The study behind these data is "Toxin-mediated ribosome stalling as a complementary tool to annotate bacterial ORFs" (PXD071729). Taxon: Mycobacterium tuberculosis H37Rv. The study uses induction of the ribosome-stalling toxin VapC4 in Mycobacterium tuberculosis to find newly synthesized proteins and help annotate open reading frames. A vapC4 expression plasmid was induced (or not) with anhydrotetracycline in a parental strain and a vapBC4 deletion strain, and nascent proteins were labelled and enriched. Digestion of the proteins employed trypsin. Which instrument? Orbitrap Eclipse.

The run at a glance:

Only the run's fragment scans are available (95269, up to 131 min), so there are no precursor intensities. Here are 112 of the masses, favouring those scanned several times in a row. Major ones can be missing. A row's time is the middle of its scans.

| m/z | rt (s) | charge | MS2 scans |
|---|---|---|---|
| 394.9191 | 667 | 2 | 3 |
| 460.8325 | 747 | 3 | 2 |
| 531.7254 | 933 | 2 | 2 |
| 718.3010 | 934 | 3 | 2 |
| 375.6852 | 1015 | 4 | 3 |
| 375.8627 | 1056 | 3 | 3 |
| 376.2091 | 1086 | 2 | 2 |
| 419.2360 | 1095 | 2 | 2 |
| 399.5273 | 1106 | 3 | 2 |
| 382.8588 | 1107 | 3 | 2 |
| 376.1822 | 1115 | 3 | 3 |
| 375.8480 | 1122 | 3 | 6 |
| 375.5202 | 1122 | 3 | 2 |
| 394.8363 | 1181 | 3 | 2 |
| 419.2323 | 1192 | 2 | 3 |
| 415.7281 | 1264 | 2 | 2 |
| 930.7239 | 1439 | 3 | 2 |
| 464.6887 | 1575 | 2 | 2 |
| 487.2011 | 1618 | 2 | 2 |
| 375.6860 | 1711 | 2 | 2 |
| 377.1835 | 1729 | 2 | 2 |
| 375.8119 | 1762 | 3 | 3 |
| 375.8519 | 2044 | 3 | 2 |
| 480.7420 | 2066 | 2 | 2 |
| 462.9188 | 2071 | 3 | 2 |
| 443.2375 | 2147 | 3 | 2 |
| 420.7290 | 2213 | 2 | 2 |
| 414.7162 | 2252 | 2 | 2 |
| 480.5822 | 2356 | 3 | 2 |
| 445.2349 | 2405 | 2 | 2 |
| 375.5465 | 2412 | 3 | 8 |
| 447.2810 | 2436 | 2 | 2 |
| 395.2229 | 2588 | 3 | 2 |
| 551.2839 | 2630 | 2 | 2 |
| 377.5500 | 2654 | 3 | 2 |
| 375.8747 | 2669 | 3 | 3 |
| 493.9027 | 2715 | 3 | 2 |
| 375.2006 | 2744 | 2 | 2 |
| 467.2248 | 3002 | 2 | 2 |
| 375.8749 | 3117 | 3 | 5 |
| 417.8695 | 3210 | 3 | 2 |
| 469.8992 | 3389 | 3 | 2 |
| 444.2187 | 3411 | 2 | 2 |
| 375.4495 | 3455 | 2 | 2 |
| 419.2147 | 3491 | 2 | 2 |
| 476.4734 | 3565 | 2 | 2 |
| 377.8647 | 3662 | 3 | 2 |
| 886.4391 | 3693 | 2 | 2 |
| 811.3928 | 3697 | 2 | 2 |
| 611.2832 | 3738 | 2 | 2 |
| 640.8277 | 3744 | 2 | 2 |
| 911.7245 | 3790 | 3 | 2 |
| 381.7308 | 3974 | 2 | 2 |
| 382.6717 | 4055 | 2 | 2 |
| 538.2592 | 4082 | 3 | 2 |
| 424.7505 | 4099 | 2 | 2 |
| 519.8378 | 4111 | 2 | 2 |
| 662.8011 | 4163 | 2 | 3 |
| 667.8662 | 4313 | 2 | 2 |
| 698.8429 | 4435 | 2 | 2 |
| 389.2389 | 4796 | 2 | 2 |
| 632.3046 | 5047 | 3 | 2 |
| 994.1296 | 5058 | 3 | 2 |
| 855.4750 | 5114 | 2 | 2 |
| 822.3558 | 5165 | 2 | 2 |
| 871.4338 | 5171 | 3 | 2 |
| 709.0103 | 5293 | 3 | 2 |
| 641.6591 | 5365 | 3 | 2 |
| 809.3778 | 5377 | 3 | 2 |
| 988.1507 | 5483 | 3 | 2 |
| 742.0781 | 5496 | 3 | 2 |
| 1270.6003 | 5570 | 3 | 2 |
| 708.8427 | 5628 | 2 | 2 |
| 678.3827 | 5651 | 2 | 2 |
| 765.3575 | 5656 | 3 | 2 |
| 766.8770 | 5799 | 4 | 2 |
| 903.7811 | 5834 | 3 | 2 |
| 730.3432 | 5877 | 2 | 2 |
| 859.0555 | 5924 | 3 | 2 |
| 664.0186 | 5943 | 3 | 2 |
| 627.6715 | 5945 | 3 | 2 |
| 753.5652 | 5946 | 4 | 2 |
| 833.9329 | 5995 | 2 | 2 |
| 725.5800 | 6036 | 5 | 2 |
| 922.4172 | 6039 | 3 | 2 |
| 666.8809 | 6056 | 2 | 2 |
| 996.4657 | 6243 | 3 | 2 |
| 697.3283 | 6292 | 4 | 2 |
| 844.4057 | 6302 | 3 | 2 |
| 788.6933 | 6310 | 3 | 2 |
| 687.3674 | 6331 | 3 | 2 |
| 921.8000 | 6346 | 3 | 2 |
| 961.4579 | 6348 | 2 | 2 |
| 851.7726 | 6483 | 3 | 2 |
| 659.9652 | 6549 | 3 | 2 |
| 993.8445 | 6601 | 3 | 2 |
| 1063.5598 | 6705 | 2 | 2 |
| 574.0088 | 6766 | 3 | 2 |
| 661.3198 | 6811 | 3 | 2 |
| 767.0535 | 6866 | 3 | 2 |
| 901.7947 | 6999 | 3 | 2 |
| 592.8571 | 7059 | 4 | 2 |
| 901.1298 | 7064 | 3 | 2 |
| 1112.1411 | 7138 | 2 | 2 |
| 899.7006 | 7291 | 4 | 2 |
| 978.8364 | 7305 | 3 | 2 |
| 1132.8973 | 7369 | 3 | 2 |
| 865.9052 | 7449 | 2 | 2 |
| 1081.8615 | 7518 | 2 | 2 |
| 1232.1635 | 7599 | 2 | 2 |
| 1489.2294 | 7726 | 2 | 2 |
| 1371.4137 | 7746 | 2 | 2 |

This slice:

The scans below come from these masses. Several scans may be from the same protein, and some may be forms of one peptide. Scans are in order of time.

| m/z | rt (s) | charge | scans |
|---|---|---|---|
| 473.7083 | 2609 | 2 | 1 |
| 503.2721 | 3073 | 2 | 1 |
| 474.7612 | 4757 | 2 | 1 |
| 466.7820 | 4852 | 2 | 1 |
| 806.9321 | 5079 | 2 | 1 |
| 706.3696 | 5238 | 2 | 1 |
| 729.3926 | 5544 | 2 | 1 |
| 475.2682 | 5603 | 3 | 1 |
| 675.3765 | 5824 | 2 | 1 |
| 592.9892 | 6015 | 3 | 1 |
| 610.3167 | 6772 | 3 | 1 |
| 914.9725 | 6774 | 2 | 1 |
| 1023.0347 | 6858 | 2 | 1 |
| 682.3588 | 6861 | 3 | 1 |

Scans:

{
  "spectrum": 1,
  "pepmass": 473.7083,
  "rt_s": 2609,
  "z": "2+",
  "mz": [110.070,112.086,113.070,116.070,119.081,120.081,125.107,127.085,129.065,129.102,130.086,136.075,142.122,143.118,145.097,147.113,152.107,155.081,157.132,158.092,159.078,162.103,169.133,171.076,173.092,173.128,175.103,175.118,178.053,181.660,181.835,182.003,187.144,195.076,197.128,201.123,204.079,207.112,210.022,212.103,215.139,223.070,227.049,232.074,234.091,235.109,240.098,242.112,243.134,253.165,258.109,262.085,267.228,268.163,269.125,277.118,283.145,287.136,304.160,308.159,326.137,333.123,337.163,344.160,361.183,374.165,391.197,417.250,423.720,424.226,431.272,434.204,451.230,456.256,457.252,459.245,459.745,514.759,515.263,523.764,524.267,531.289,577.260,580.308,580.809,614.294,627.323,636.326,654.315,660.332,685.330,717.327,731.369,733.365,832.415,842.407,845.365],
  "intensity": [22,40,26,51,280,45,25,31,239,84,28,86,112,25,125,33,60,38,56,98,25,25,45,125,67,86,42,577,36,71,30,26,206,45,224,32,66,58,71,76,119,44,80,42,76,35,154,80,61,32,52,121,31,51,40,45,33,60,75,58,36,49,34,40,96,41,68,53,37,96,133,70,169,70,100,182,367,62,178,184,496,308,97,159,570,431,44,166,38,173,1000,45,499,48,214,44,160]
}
Fragment ions: y1 +R 175.118; y2 +E 304.160; y3 +F 451.230; y4 +Y 614.294; y5 +A 685.330; y6 +C[+57.0215] 845.365; b2 +TC[+57.0215] 262.085; b3 +A 333.123; y1-NH3 158.092; y2-NH3 287.136; y3-NH3 434.204; a2 234.091; imm(R-NH3) 112.086; imm(F) 120.081; imm(Y) 136.075
ID: TC[+57.0215]AYFER
P(correct): 99%
Protein: S-adenosylmethionine-dependent methyltransferase UmaA (umaA, Q6MX39) (or a close relative)

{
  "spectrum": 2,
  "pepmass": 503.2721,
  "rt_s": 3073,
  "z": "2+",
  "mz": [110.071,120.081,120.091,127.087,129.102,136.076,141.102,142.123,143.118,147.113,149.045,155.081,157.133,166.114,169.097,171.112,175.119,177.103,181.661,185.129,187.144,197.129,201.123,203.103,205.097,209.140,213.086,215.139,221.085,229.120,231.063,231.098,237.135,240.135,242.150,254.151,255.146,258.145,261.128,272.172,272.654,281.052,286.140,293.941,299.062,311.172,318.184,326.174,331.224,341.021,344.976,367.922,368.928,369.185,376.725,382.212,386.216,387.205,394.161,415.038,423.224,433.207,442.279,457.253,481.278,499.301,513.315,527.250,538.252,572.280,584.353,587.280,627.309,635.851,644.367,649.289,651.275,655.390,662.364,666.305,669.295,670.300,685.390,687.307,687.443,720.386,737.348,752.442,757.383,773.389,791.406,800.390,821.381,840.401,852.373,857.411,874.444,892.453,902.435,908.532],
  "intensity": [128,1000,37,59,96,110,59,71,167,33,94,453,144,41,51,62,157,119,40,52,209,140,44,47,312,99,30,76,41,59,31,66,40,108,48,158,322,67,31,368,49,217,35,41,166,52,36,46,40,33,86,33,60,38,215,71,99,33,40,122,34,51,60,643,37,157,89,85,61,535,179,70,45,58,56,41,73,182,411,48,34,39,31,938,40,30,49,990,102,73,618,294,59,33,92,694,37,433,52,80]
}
Fragment ions: y1 +R 175.119; y2 +P 272.172; y3 +N 386.216; y4 +L 499.301; y5 +Y 662.364; y6 +E 791.406; y7 +T 892.453; b2 +IT 215.139; y2-NH3 255.146; y3-NH3 369.185; y6-H2O 773.389; y6-H2O 2+ 387.205; y7-H2O 874.444; b2-H2O 197.129; b3-H2O 326.174; a2 187.144; int(TEY) 394.161; imm(Y) 136.076
ID: ITEYLNPR
P(correct): 99%
Protein: GDP-polyphosphate phosphotransferase (ppk2, O05877)
Further peaks fit a co-eluting peptide: FGLDDGQPR, charge 2, m/z 502.74; its peaks: b2 205.097; b3 318.184; b4 433.207; y4 457.253; y5 572.280; y6 687.307; y7 800.390; y8 857.411

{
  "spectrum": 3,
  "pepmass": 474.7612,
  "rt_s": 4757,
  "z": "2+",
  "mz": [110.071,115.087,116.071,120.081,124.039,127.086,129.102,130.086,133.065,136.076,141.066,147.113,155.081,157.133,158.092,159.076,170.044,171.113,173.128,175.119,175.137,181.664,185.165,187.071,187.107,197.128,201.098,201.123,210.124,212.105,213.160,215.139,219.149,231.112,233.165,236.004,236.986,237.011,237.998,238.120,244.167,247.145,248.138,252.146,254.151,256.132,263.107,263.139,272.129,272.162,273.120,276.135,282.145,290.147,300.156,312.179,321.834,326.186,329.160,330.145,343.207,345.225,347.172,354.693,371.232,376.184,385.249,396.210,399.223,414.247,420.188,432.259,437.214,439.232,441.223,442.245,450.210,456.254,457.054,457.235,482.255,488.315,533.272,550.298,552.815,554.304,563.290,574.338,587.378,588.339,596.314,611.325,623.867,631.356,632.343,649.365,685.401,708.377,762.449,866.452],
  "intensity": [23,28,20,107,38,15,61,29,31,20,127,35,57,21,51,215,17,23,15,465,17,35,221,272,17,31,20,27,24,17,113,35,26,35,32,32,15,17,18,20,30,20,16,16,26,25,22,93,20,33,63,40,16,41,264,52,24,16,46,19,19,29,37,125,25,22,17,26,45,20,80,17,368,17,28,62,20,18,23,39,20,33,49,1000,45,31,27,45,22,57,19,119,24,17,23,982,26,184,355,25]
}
Fragment ions: y1 +R 175.119; y2 +D 290.147; y3 +F 437.214; y4 +L 550.298; y5 +V 649.365; y6 +I 762.449; b2 +GE 187.071; b3 +I 300.156; b4 +V 399.223; y1-NH3 158.092; y2-NH3 273.120; y3-NH3 420.188; y4-NH3 533.272; y5-H2O 631.356; y5-NH3 632.343; b3-H2O 282.145; a2 159.076; a3 272.162; a4 371.232; int(IV-CO) 185.165; int(IV) 213.160; int(LFD) 376.184; imm(F) 120.081
ID: GEIVLFDR
P(correct): 99%
Protein: GDP-polyphosphate phosphotransferase (ppk2, O05877)
Further peaks fit a co-eluting peptide: QFAIPGTPGLEHR, charge 3, m/z 474.92; its peaks: b2 276.135; y2 312.179; b3 347.172; y3 441.223; y4 554.304; y5 611.325; y6 708.377; y8 866.452

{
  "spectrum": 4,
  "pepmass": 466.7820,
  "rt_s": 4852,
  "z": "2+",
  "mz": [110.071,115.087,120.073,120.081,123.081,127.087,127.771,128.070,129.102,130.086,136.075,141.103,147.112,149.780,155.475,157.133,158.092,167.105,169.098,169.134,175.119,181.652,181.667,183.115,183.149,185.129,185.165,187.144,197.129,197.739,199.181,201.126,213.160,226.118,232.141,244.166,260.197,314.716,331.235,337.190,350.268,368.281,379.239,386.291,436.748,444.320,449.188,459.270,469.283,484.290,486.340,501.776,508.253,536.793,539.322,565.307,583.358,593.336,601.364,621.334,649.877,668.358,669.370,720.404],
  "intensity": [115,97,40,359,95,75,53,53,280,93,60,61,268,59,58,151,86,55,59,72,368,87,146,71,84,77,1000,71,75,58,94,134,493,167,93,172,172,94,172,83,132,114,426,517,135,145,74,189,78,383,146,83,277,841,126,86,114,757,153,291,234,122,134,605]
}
Fragment ions: y1 +R 175.119; y2 +G 232.141; y4 +FE 508.253; y5 +I 621.334; y6 +V 720.404; b2 +LV 213.160; y1-NH3 158.092; a2 185.165; imm(F) 120.081
ID: LVVIFEGR
P(correct): 98%
Protein: GDP-polyphosphate phosphotransferase (ppk2, O05877)
Further peaks fit a co-eluting peptide: KPEIAEANVLALK, charge 3, m/z 465.95; its peaks: y1 147.112; y2 260.197; y3 331.235; y4 444.320; b5 539.322; b6 668.358

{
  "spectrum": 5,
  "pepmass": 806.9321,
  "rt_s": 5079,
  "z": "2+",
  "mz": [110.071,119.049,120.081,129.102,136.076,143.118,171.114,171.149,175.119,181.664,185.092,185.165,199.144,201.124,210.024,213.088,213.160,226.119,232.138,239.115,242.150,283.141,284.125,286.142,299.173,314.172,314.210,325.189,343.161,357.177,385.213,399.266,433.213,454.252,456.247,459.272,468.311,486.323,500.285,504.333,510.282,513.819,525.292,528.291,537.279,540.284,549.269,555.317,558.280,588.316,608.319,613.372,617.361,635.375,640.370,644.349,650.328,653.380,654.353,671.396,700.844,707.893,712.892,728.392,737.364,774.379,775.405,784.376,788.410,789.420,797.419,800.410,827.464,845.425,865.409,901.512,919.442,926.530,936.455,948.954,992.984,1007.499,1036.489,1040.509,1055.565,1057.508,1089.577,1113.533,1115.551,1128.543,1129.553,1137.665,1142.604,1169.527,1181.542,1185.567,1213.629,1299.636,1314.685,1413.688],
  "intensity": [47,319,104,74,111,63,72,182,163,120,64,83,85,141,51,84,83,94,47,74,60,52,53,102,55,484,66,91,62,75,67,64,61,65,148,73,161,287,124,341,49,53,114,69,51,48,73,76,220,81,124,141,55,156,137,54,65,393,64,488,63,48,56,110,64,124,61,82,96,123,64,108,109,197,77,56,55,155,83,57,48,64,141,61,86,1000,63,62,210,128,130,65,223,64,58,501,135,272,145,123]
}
Fragment ions: y1 +R 175.119; y4 +PLD 500.285; y5 +L 613.372; y6 +D 728.392; y7 +V 827.464; y8 +V 926.530; y9 +E 1055.565; y9 2+ 528.291; y10 +S 1142.604; y11 +A 1213.629; y12 +T 1314.685; b2 +VA 171.114; b3 +Q 299.173; b6 +TAS 558.280; y3-H2O 385.213; b6-H2O 540.284; a2 143.118
ID: VAQTASEVVDLPLDR
P(correct): 99%
Protein: Probable sensor histidine kinase TcrY (tcrY, O69729)

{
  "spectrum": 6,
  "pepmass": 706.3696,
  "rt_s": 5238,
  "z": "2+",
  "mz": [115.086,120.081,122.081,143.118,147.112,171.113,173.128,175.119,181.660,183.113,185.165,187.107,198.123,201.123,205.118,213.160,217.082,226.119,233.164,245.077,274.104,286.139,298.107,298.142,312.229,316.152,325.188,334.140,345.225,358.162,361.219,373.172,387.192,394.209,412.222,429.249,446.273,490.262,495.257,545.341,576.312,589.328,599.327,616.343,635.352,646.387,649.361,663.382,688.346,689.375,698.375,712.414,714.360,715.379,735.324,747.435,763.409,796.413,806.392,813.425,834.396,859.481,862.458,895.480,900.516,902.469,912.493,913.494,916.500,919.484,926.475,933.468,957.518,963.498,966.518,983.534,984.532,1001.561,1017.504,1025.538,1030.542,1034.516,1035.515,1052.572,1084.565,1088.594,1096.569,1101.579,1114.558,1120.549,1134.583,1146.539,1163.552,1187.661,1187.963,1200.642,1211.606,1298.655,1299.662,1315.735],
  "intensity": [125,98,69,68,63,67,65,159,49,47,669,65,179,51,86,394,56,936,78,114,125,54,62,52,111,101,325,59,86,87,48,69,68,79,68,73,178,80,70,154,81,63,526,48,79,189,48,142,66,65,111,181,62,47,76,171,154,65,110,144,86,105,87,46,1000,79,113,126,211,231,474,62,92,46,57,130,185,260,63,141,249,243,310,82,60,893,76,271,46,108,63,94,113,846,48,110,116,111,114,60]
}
Fragment ions: y1 +R 175.119; y5 635.352; y6 +Q 763.409; y7 +Y 926.475; y8 +V 1025.538; y9 +A 1096.569; y10 +D 1211.606; y11 +S 1298.655; b2 +IS 201.123; b3 +D 316.152; b4 +A 387.192; b2-H2O 183.113; b3-H2O 298.142; a2 173.128; imm(F) 120.081; y11 M+1 1299.662
ID: ISDAVYQAELFR
P(correct): 90%
Protein: GDP-polyphosphate phosphotransferase (ppk2, O05877)

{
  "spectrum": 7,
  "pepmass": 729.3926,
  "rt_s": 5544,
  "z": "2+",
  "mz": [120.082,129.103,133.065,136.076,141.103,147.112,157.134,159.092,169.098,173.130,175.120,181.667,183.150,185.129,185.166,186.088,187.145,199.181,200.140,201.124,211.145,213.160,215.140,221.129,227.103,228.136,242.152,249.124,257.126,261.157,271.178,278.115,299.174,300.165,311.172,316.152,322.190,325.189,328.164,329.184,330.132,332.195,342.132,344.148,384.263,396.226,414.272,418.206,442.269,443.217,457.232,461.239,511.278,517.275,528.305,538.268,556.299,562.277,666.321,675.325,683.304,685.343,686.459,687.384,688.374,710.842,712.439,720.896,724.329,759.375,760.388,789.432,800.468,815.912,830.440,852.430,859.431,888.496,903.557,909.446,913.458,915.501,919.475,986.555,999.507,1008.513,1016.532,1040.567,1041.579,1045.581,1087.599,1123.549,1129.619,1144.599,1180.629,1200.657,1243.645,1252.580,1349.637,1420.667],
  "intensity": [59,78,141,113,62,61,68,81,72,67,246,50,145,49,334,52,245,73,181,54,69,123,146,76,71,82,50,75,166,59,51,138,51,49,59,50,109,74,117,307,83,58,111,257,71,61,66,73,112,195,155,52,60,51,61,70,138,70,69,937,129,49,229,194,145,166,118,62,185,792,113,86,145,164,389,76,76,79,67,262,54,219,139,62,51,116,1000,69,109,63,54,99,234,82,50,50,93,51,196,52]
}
Fragment ions: y1 +K 147.112; y2 +N 261.157; y3 +A 332.195; y4 +E 461.239; y6 +NL 688.374; y8 +AA 830.440; y9 +W 1016.532; y10 +I 1129.619; y11 +N 1243.645; b2 +TL 215.140; b3 +N 329.184; b4 +I 442.269; y1-H2O 129.103; y9-NH3 999.507; y10-H2O 2+ 556.299; b3-H2O 311.172; a2 187.145; a4 414.272; int(AAN) 257.126; int(ANL) 299.174; imm(W) 159.092
ID: TLNIWAANLEANK
P(correct): 99%
Protein: S-adenosylmethionine-dependent methyltransferase UmaA (umaA, Q6MX39)
Further peaks fit a co-eluting peptide: IVDDLLPAPEDVGKGESEFR, charge 3, m/z 729.37; its peaks: y1 175.120; b2 213.160; y2 322.190; b4 443.217; y4 538.268; y6 724.329; y7 852.430; y8 909.446; y9 1008.513; y10 1123.549; y11 1252.580; y12 1349.637

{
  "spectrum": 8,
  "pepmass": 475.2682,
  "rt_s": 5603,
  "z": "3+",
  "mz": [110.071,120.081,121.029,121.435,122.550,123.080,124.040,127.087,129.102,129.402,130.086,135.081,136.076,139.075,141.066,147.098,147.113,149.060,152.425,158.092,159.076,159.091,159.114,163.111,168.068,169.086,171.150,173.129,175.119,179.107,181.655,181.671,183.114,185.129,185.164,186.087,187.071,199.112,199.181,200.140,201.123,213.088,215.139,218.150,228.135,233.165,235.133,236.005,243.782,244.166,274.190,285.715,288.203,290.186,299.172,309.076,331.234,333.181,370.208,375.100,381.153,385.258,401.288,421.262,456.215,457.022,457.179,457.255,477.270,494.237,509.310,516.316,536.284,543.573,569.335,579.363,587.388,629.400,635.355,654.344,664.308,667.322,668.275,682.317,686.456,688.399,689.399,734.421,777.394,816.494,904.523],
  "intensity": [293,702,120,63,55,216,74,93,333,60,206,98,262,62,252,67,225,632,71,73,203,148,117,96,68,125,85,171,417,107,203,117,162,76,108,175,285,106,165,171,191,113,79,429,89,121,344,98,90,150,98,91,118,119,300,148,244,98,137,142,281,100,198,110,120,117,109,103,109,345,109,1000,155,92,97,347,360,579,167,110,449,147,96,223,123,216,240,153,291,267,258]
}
Fragment ions: y1 +K 147.113; y2 +A 218.150; y3 +L 331.234; y5 +GQ 516.316; y6 +L 629.400; b3 +NEH 381.153; b4 +I 494.237; b6 +TS 682.317; y1-H2O 129.102; y1-NH3 130.086; y2-H2O 200.140; y2-NH3 201.123; b6-H2O 664.308; b7-H2O 777.394; int(LGQ) 299.172; int(GQLA) 370.208; imm(H) 110.071
ID: NEHITSLLGQLAK
P(correct): 99%
Protein: Probable nicotinate-nucleotide adenylyltransferase (nadD, P9WJJ5)

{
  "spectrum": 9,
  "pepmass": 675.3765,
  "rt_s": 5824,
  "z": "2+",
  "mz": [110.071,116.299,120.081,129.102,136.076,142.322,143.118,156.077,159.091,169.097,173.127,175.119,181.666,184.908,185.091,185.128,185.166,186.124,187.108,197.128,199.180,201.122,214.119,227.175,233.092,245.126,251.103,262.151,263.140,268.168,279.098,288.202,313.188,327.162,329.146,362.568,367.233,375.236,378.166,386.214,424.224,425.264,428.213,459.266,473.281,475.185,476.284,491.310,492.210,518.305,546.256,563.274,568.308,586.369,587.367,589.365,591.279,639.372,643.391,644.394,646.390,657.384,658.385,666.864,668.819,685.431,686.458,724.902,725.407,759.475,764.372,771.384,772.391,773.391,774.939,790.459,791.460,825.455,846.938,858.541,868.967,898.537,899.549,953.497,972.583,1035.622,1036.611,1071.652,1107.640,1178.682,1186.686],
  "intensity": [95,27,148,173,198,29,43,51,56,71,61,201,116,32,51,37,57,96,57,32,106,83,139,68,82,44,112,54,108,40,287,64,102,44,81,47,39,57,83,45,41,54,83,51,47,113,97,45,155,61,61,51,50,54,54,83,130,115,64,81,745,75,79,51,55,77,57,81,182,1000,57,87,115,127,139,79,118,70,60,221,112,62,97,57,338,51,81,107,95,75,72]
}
Fragment ions: y1 +R 175.119; y2 +S 262.151; y3 +L 375.236; y4 +T 476.284; y5 +L 589.365; y6 +G 646.390; y7 +I 759.475; y8 +V 858.541; y9 +N 972.583; y10 +V 1071.652; y11 +D 1186.686; b2 +YD 279.098; b3 +V 378.166; b4 +N 492.210; b5 +V 591.279; y2-NH3 245.126; b4-NH3 475.185; a2 251.103; precursor-NH3 2+ 666.864; int(LS-CO) 173.127; int(VN-CO) 186.124; int(LS) 201.122; int(VN) 214.119; int(VNV) 313.188; int(DVN) 329.146; int(DVNV) 428.213; imm(Y) 136.076
ID: YDVNVIGLTLSR
P(correct): 50%
Competing matches: YDVNVIGITLSR (50%)
I/L variants: identical fragment masses.
Protein: S-adenosylmethionine-dependent methyltransferase UmaA (umaA, Q6MX39) (or a close relative)

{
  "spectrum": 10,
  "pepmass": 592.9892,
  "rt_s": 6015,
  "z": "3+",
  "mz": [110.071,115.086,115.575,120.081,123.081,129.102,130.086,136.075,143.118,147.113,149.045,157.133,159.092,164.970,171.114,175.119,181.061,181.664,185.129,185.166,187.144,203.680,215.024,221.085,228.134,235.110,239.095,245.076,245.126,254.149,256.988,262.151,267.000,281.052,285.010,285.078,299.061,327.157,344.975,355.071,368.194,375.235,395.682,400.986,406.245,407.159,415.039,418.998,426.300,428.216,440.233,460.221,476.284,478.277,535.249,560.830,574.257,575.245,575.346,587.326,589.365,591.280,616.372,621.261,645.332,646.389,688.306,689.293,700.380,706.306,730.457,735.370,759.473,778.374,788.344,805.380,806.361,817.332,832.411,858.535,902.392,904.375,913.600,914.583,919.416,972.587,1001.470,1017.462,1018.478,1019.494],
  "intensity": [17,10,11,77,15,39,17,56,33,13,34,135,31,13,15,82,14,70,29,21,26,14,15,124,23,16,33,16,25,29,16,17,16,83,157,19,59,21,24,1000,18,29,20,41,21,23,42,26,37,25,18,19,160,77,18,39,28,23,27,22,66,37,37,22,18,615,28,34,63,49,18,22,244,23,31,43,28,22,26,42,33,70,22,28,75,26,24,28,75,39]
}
Fragment ions: y1 +R 175.119; y2 +S 262.151; y3 +L 375.235; y4 +T 476.284; y5 +I 589.365; y6 +G 646.389; y7 +I 759.473; y8 +V 858.535; y9 +N 972.587; b2 +AI 185.129; b4 +EN 428.216; b5 +Y 591.280; b6 +D 706.306; b7 +V 805.380; b8 +N 919.416; b9 +V 1018.478; y2-NH3 245.126; y9-NH3 2+ 478.277; b5-NH3 574.257; b7-NH3 788.344; b8-NH3 902.392; b9-NH3 1001.470; a2 157.133; int(IG-CO) 143.118; int(IG) 171.114; int(ENY) 407.159; imm(Y) 136.075
ID: AIENYDVNVIGITLSR
P(correct): 99%
Protein: S-adenosylmethionine-dependent methyltransferase UmaA (umaA, Q6MX39)

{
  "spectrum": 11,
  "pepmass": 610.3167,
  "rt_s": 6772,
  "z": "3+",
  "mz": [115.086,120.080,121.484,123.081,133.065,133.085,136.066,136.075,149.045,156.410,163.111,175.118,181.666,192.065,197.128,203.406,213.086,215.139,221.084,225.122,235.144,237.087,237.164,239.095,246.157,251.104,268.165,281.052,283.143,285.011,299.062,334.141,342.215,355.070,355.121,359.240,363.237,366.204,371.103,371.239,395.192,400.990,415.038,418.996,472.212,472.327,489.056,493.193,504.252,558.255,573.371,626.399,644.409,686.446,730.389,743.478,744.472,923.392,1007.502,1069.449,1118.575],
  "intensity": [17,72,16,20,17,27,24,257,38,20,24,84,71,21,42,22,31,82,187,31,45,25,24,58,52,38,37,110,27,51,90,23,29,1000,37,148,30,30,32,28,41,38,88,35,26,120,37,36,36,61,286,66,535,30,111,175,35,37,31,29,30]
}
Fragment ions: y1 +R 175.118; y2 +A 246.157; y3 +I 359.240; y4 +L 472.327; y5 +T 573.371; y6 +A 644.409; y7 +V 743.478; b8 923.392; y3-NH3 342.215; y6-H2O 626.399; y7-H2O 2+ 363.237; y10-H2O 1118.575; b2-H2O 225.122; a2 215.139; int(YVDD) 493.193; imm(Y) 136.075
ID: ELSTYVDDYVATLIAR
P(correct): 99%
Protein: GDP-polyphosphate phosphotransferase (ppk2, O05877)

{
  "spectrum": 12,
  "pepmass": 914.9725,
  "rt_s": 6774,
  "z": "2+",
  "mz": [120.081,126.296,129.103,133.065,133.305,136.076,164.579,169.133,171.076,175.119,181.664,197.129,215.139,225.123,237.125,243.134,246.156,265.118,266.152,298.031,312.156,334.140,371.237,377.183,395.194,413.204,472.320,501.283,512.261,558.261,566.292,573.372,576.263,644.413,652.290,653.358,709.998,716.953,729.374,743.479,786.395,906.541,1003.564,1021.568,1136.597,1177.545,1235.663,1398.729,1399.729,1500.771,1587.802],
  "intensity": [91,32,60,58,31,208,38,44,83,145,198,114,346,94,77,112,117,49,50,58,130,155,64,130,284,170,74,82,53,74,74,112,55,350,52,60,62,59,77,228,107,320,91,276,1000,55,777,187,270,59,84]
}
Same neutral mass as scan 11, in a different charge state and at about the same time. The peaks in common include scan 11's y1, y2, y4, y5, y6 and y7.
Fragment ions: y1 +R 175.119; y2 +A 246.156; y4 +LI 472.320; y5 +T 573.372; y6 +A 644.413; y7 +V 743.479; y8 +Y 906.541; y9 +D 1021.568; y10 +D 1136.597; y11 +V 1235.663; y12 +Y 1398.729; b2 +EL 243.134; y9-H2O 1003.564; b2-H2O 225.123; b3-H2O 312.156; b4-H2O 413.204; b5-H2O 576.263; a2 215.139; int(TY-CO) 237.125; int(TY) 265.118; imm(Y) 136.076; y12 M+1 1399.729
ID: ELSTYVDDYVATLIAR
P(correct): 99%
Protein: GDP-polyphosphate phosphotransferase (ppk2, O05877)

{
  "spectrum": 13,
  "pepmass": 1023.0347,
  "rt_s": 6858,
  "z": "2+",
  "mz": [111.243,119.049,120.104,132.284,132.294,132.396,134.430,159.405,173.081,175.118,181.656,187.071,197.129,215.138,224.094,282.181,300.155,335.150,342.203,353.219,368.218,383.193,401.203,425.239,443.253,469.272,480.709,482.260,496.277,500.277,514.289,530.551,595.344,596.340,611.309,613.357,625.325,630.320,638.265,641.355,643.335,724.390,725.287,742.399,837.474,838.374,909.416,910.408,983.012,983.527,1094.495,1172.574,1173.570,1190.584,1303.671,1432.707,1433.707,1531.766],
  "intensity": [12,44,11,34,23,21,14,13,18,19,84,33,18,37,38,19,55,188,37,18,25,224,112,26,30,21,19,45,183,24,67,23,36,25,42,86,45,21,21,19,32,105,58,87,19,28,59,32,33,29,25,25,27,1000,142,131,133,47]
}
Fragment ions: y1 +R 175.118; y2 +C[+57.0215] 335.150; y5 +STD 638.265; y6 +S 725.287; y7 +I 838.374; y8 +A 909.416; y11 +PAL 1190.584; y12 +I 1303.671; y13 +E 1432.707; y14 +V 1531.766; b2 +DA 187.071; b3 +L 300.155; b4 +T 401.203; b5 +L 514.289; b6 +V 613.357; b7 +E 742.399; y11-H2O 1172.574; y11-NH3 1173.570; y12-H2O 2+ 643.335; b4-H2O 383.193; b5-H2O 496.277; b6-H2O 595.344; b7-H2O 724.390; b8-H2O 837.474; int(LT-H2O) 197.129; int(LT) 215.138; int(IPA) 282.181; int(LVE) 342.203; int(PALA) 353.219; int(TLVE) 443.253; y13 M+1 1433.707
ID: DALTLVEIPALAISSTDC[+57.0215]R
P(correct): 99%
Protein: Probable nicotinate-nucleotide adenylyltransferase (nadD, P9WJJ5)

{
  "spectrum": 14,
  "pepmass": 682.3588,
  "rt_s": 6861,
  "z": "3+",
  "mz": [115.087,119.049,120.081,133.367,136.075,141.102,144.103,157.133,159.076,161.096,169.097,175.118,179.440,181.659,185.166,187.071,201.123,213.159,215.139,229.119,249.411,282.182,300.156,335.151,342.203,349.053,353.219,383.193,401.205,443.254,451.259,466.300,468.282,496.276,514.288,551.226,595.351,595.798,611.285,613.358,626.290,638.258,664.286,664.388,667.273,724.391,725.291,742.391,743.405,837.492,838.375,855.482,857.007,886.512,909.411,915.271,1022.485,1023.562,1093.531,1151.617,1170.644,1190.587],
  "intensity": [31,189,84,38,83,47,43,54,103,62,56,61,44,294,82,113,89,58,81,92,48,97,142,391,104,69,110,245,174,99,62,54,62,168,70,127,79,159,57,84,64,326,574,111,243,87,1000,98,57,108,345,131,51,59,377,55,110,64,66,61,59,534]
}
The same neutral mass as scan 13, at another charge and at about the same time. Recurring here: that scan's b7, y1, y2, y5, y6, y7, y8 and y11.
Fragment ions: y1 +R 175.118; y2 +C[+57.0215] 335.151; y4 +TD 551.226; y5 +S 638.258; y6 +S 725.291; y7 +I 838.375; y8 +A 909.411; y9 +L 1022.485; y10 +A 1093.531; y11 +P 1190.587; y11 2+ 595.798; b2 +DA 187.071; b3 +L 300.156; b4 +T 401.205; b5 +L 514.288; b6 +V 613.358; b7 +E 742.391; b8 +I 855.482; b10 +PA 1023.562; b4-H2O 383.193; b5-H2O 496.276; b6-H2O 595.351; b7-H2O 724.391; a2 159.076; int(PA-CO) 141.102; int(PA) 169.097; int(LV-CO) 185.166; int(IS) 201.123; int(LV) 213.159; int(LT) 215.139; int(VE) 229.119; int(IPA) 282.182; int(LVE) 342.203; int(PALA) 353.219; int(TLVE) 443.254; int(PALAI) 466.300
ID: DALTLVEIPALAISSTDC[+57.0215]R
P(correct): 99%
Protein: Probable nicotinate-nucleotide adenylyltransferase (nadD, P9WJJ5)

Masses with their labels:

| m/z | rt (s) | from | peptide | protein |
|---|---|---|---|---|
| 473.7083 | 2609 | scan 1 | TC[+57.0215]AYFER | umaA (or a close relative) |
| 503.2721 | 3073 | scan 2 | ITEYLNPR | ppk2 |
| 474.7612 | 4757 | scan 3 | GEIVLFDR | ppk2 |
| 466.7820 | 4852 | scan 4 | LVVIFEGR | ppk2 |
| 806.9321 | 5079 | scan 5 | VAQTASEVVDLPLDR | tcrY |
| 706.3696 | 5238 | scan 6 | ISDAVYQAELFR | ppk2 |
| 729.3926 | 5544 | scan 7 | TLNIWAANLEANK | umaA |
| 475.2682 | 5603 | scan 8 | NEHITSLLGQLAK | nadD |
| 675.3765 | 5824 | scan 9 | YDVNVIGLTLSR (I or L uncertain) | umaA (or a close relative) |
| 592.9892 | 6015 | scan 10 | AIENYDVNVIGITLSR | umaA |
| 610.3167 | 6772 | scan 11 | ELSTYVDDYVATLIAR | ppk2 |
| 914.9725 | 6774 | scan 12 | ELSTYVDDYVATLIAR | ppk2 |
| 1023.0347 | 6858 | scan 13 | DALTLVEIPALAISSTDC[+57.0215]R | nadD |
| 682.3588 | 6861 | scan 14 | DALTLVEIPALAISSTDC[+57.0215]R | nadD |

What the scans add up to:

- Scans 1, 7, 9 and 10: 4 peptides of S-adenosylmethionine-dependent methyltransferase UmaA (umaA, Q6MX39). These scans cover residues 33-39, 81-96 and 234-246 of its 286 residues. 2 of the peptides could also come from a close relative.
- Scans 2, 3, 4, 6, 11 and 12: 5 peptides of GDP-polyphosphate phosphotransferase (ppk2, O05877). These scans cover residues 33-44, 63-70, 82-89, 120-127 and 280-295 of its 295 residues.
- Scans 8, 13 and 14: 2 peptides of Probable nicotinate-nucleotide adenylyltransferase (nadD, P9WJJ5). These scans cover residues 136-167 of its 214 residues.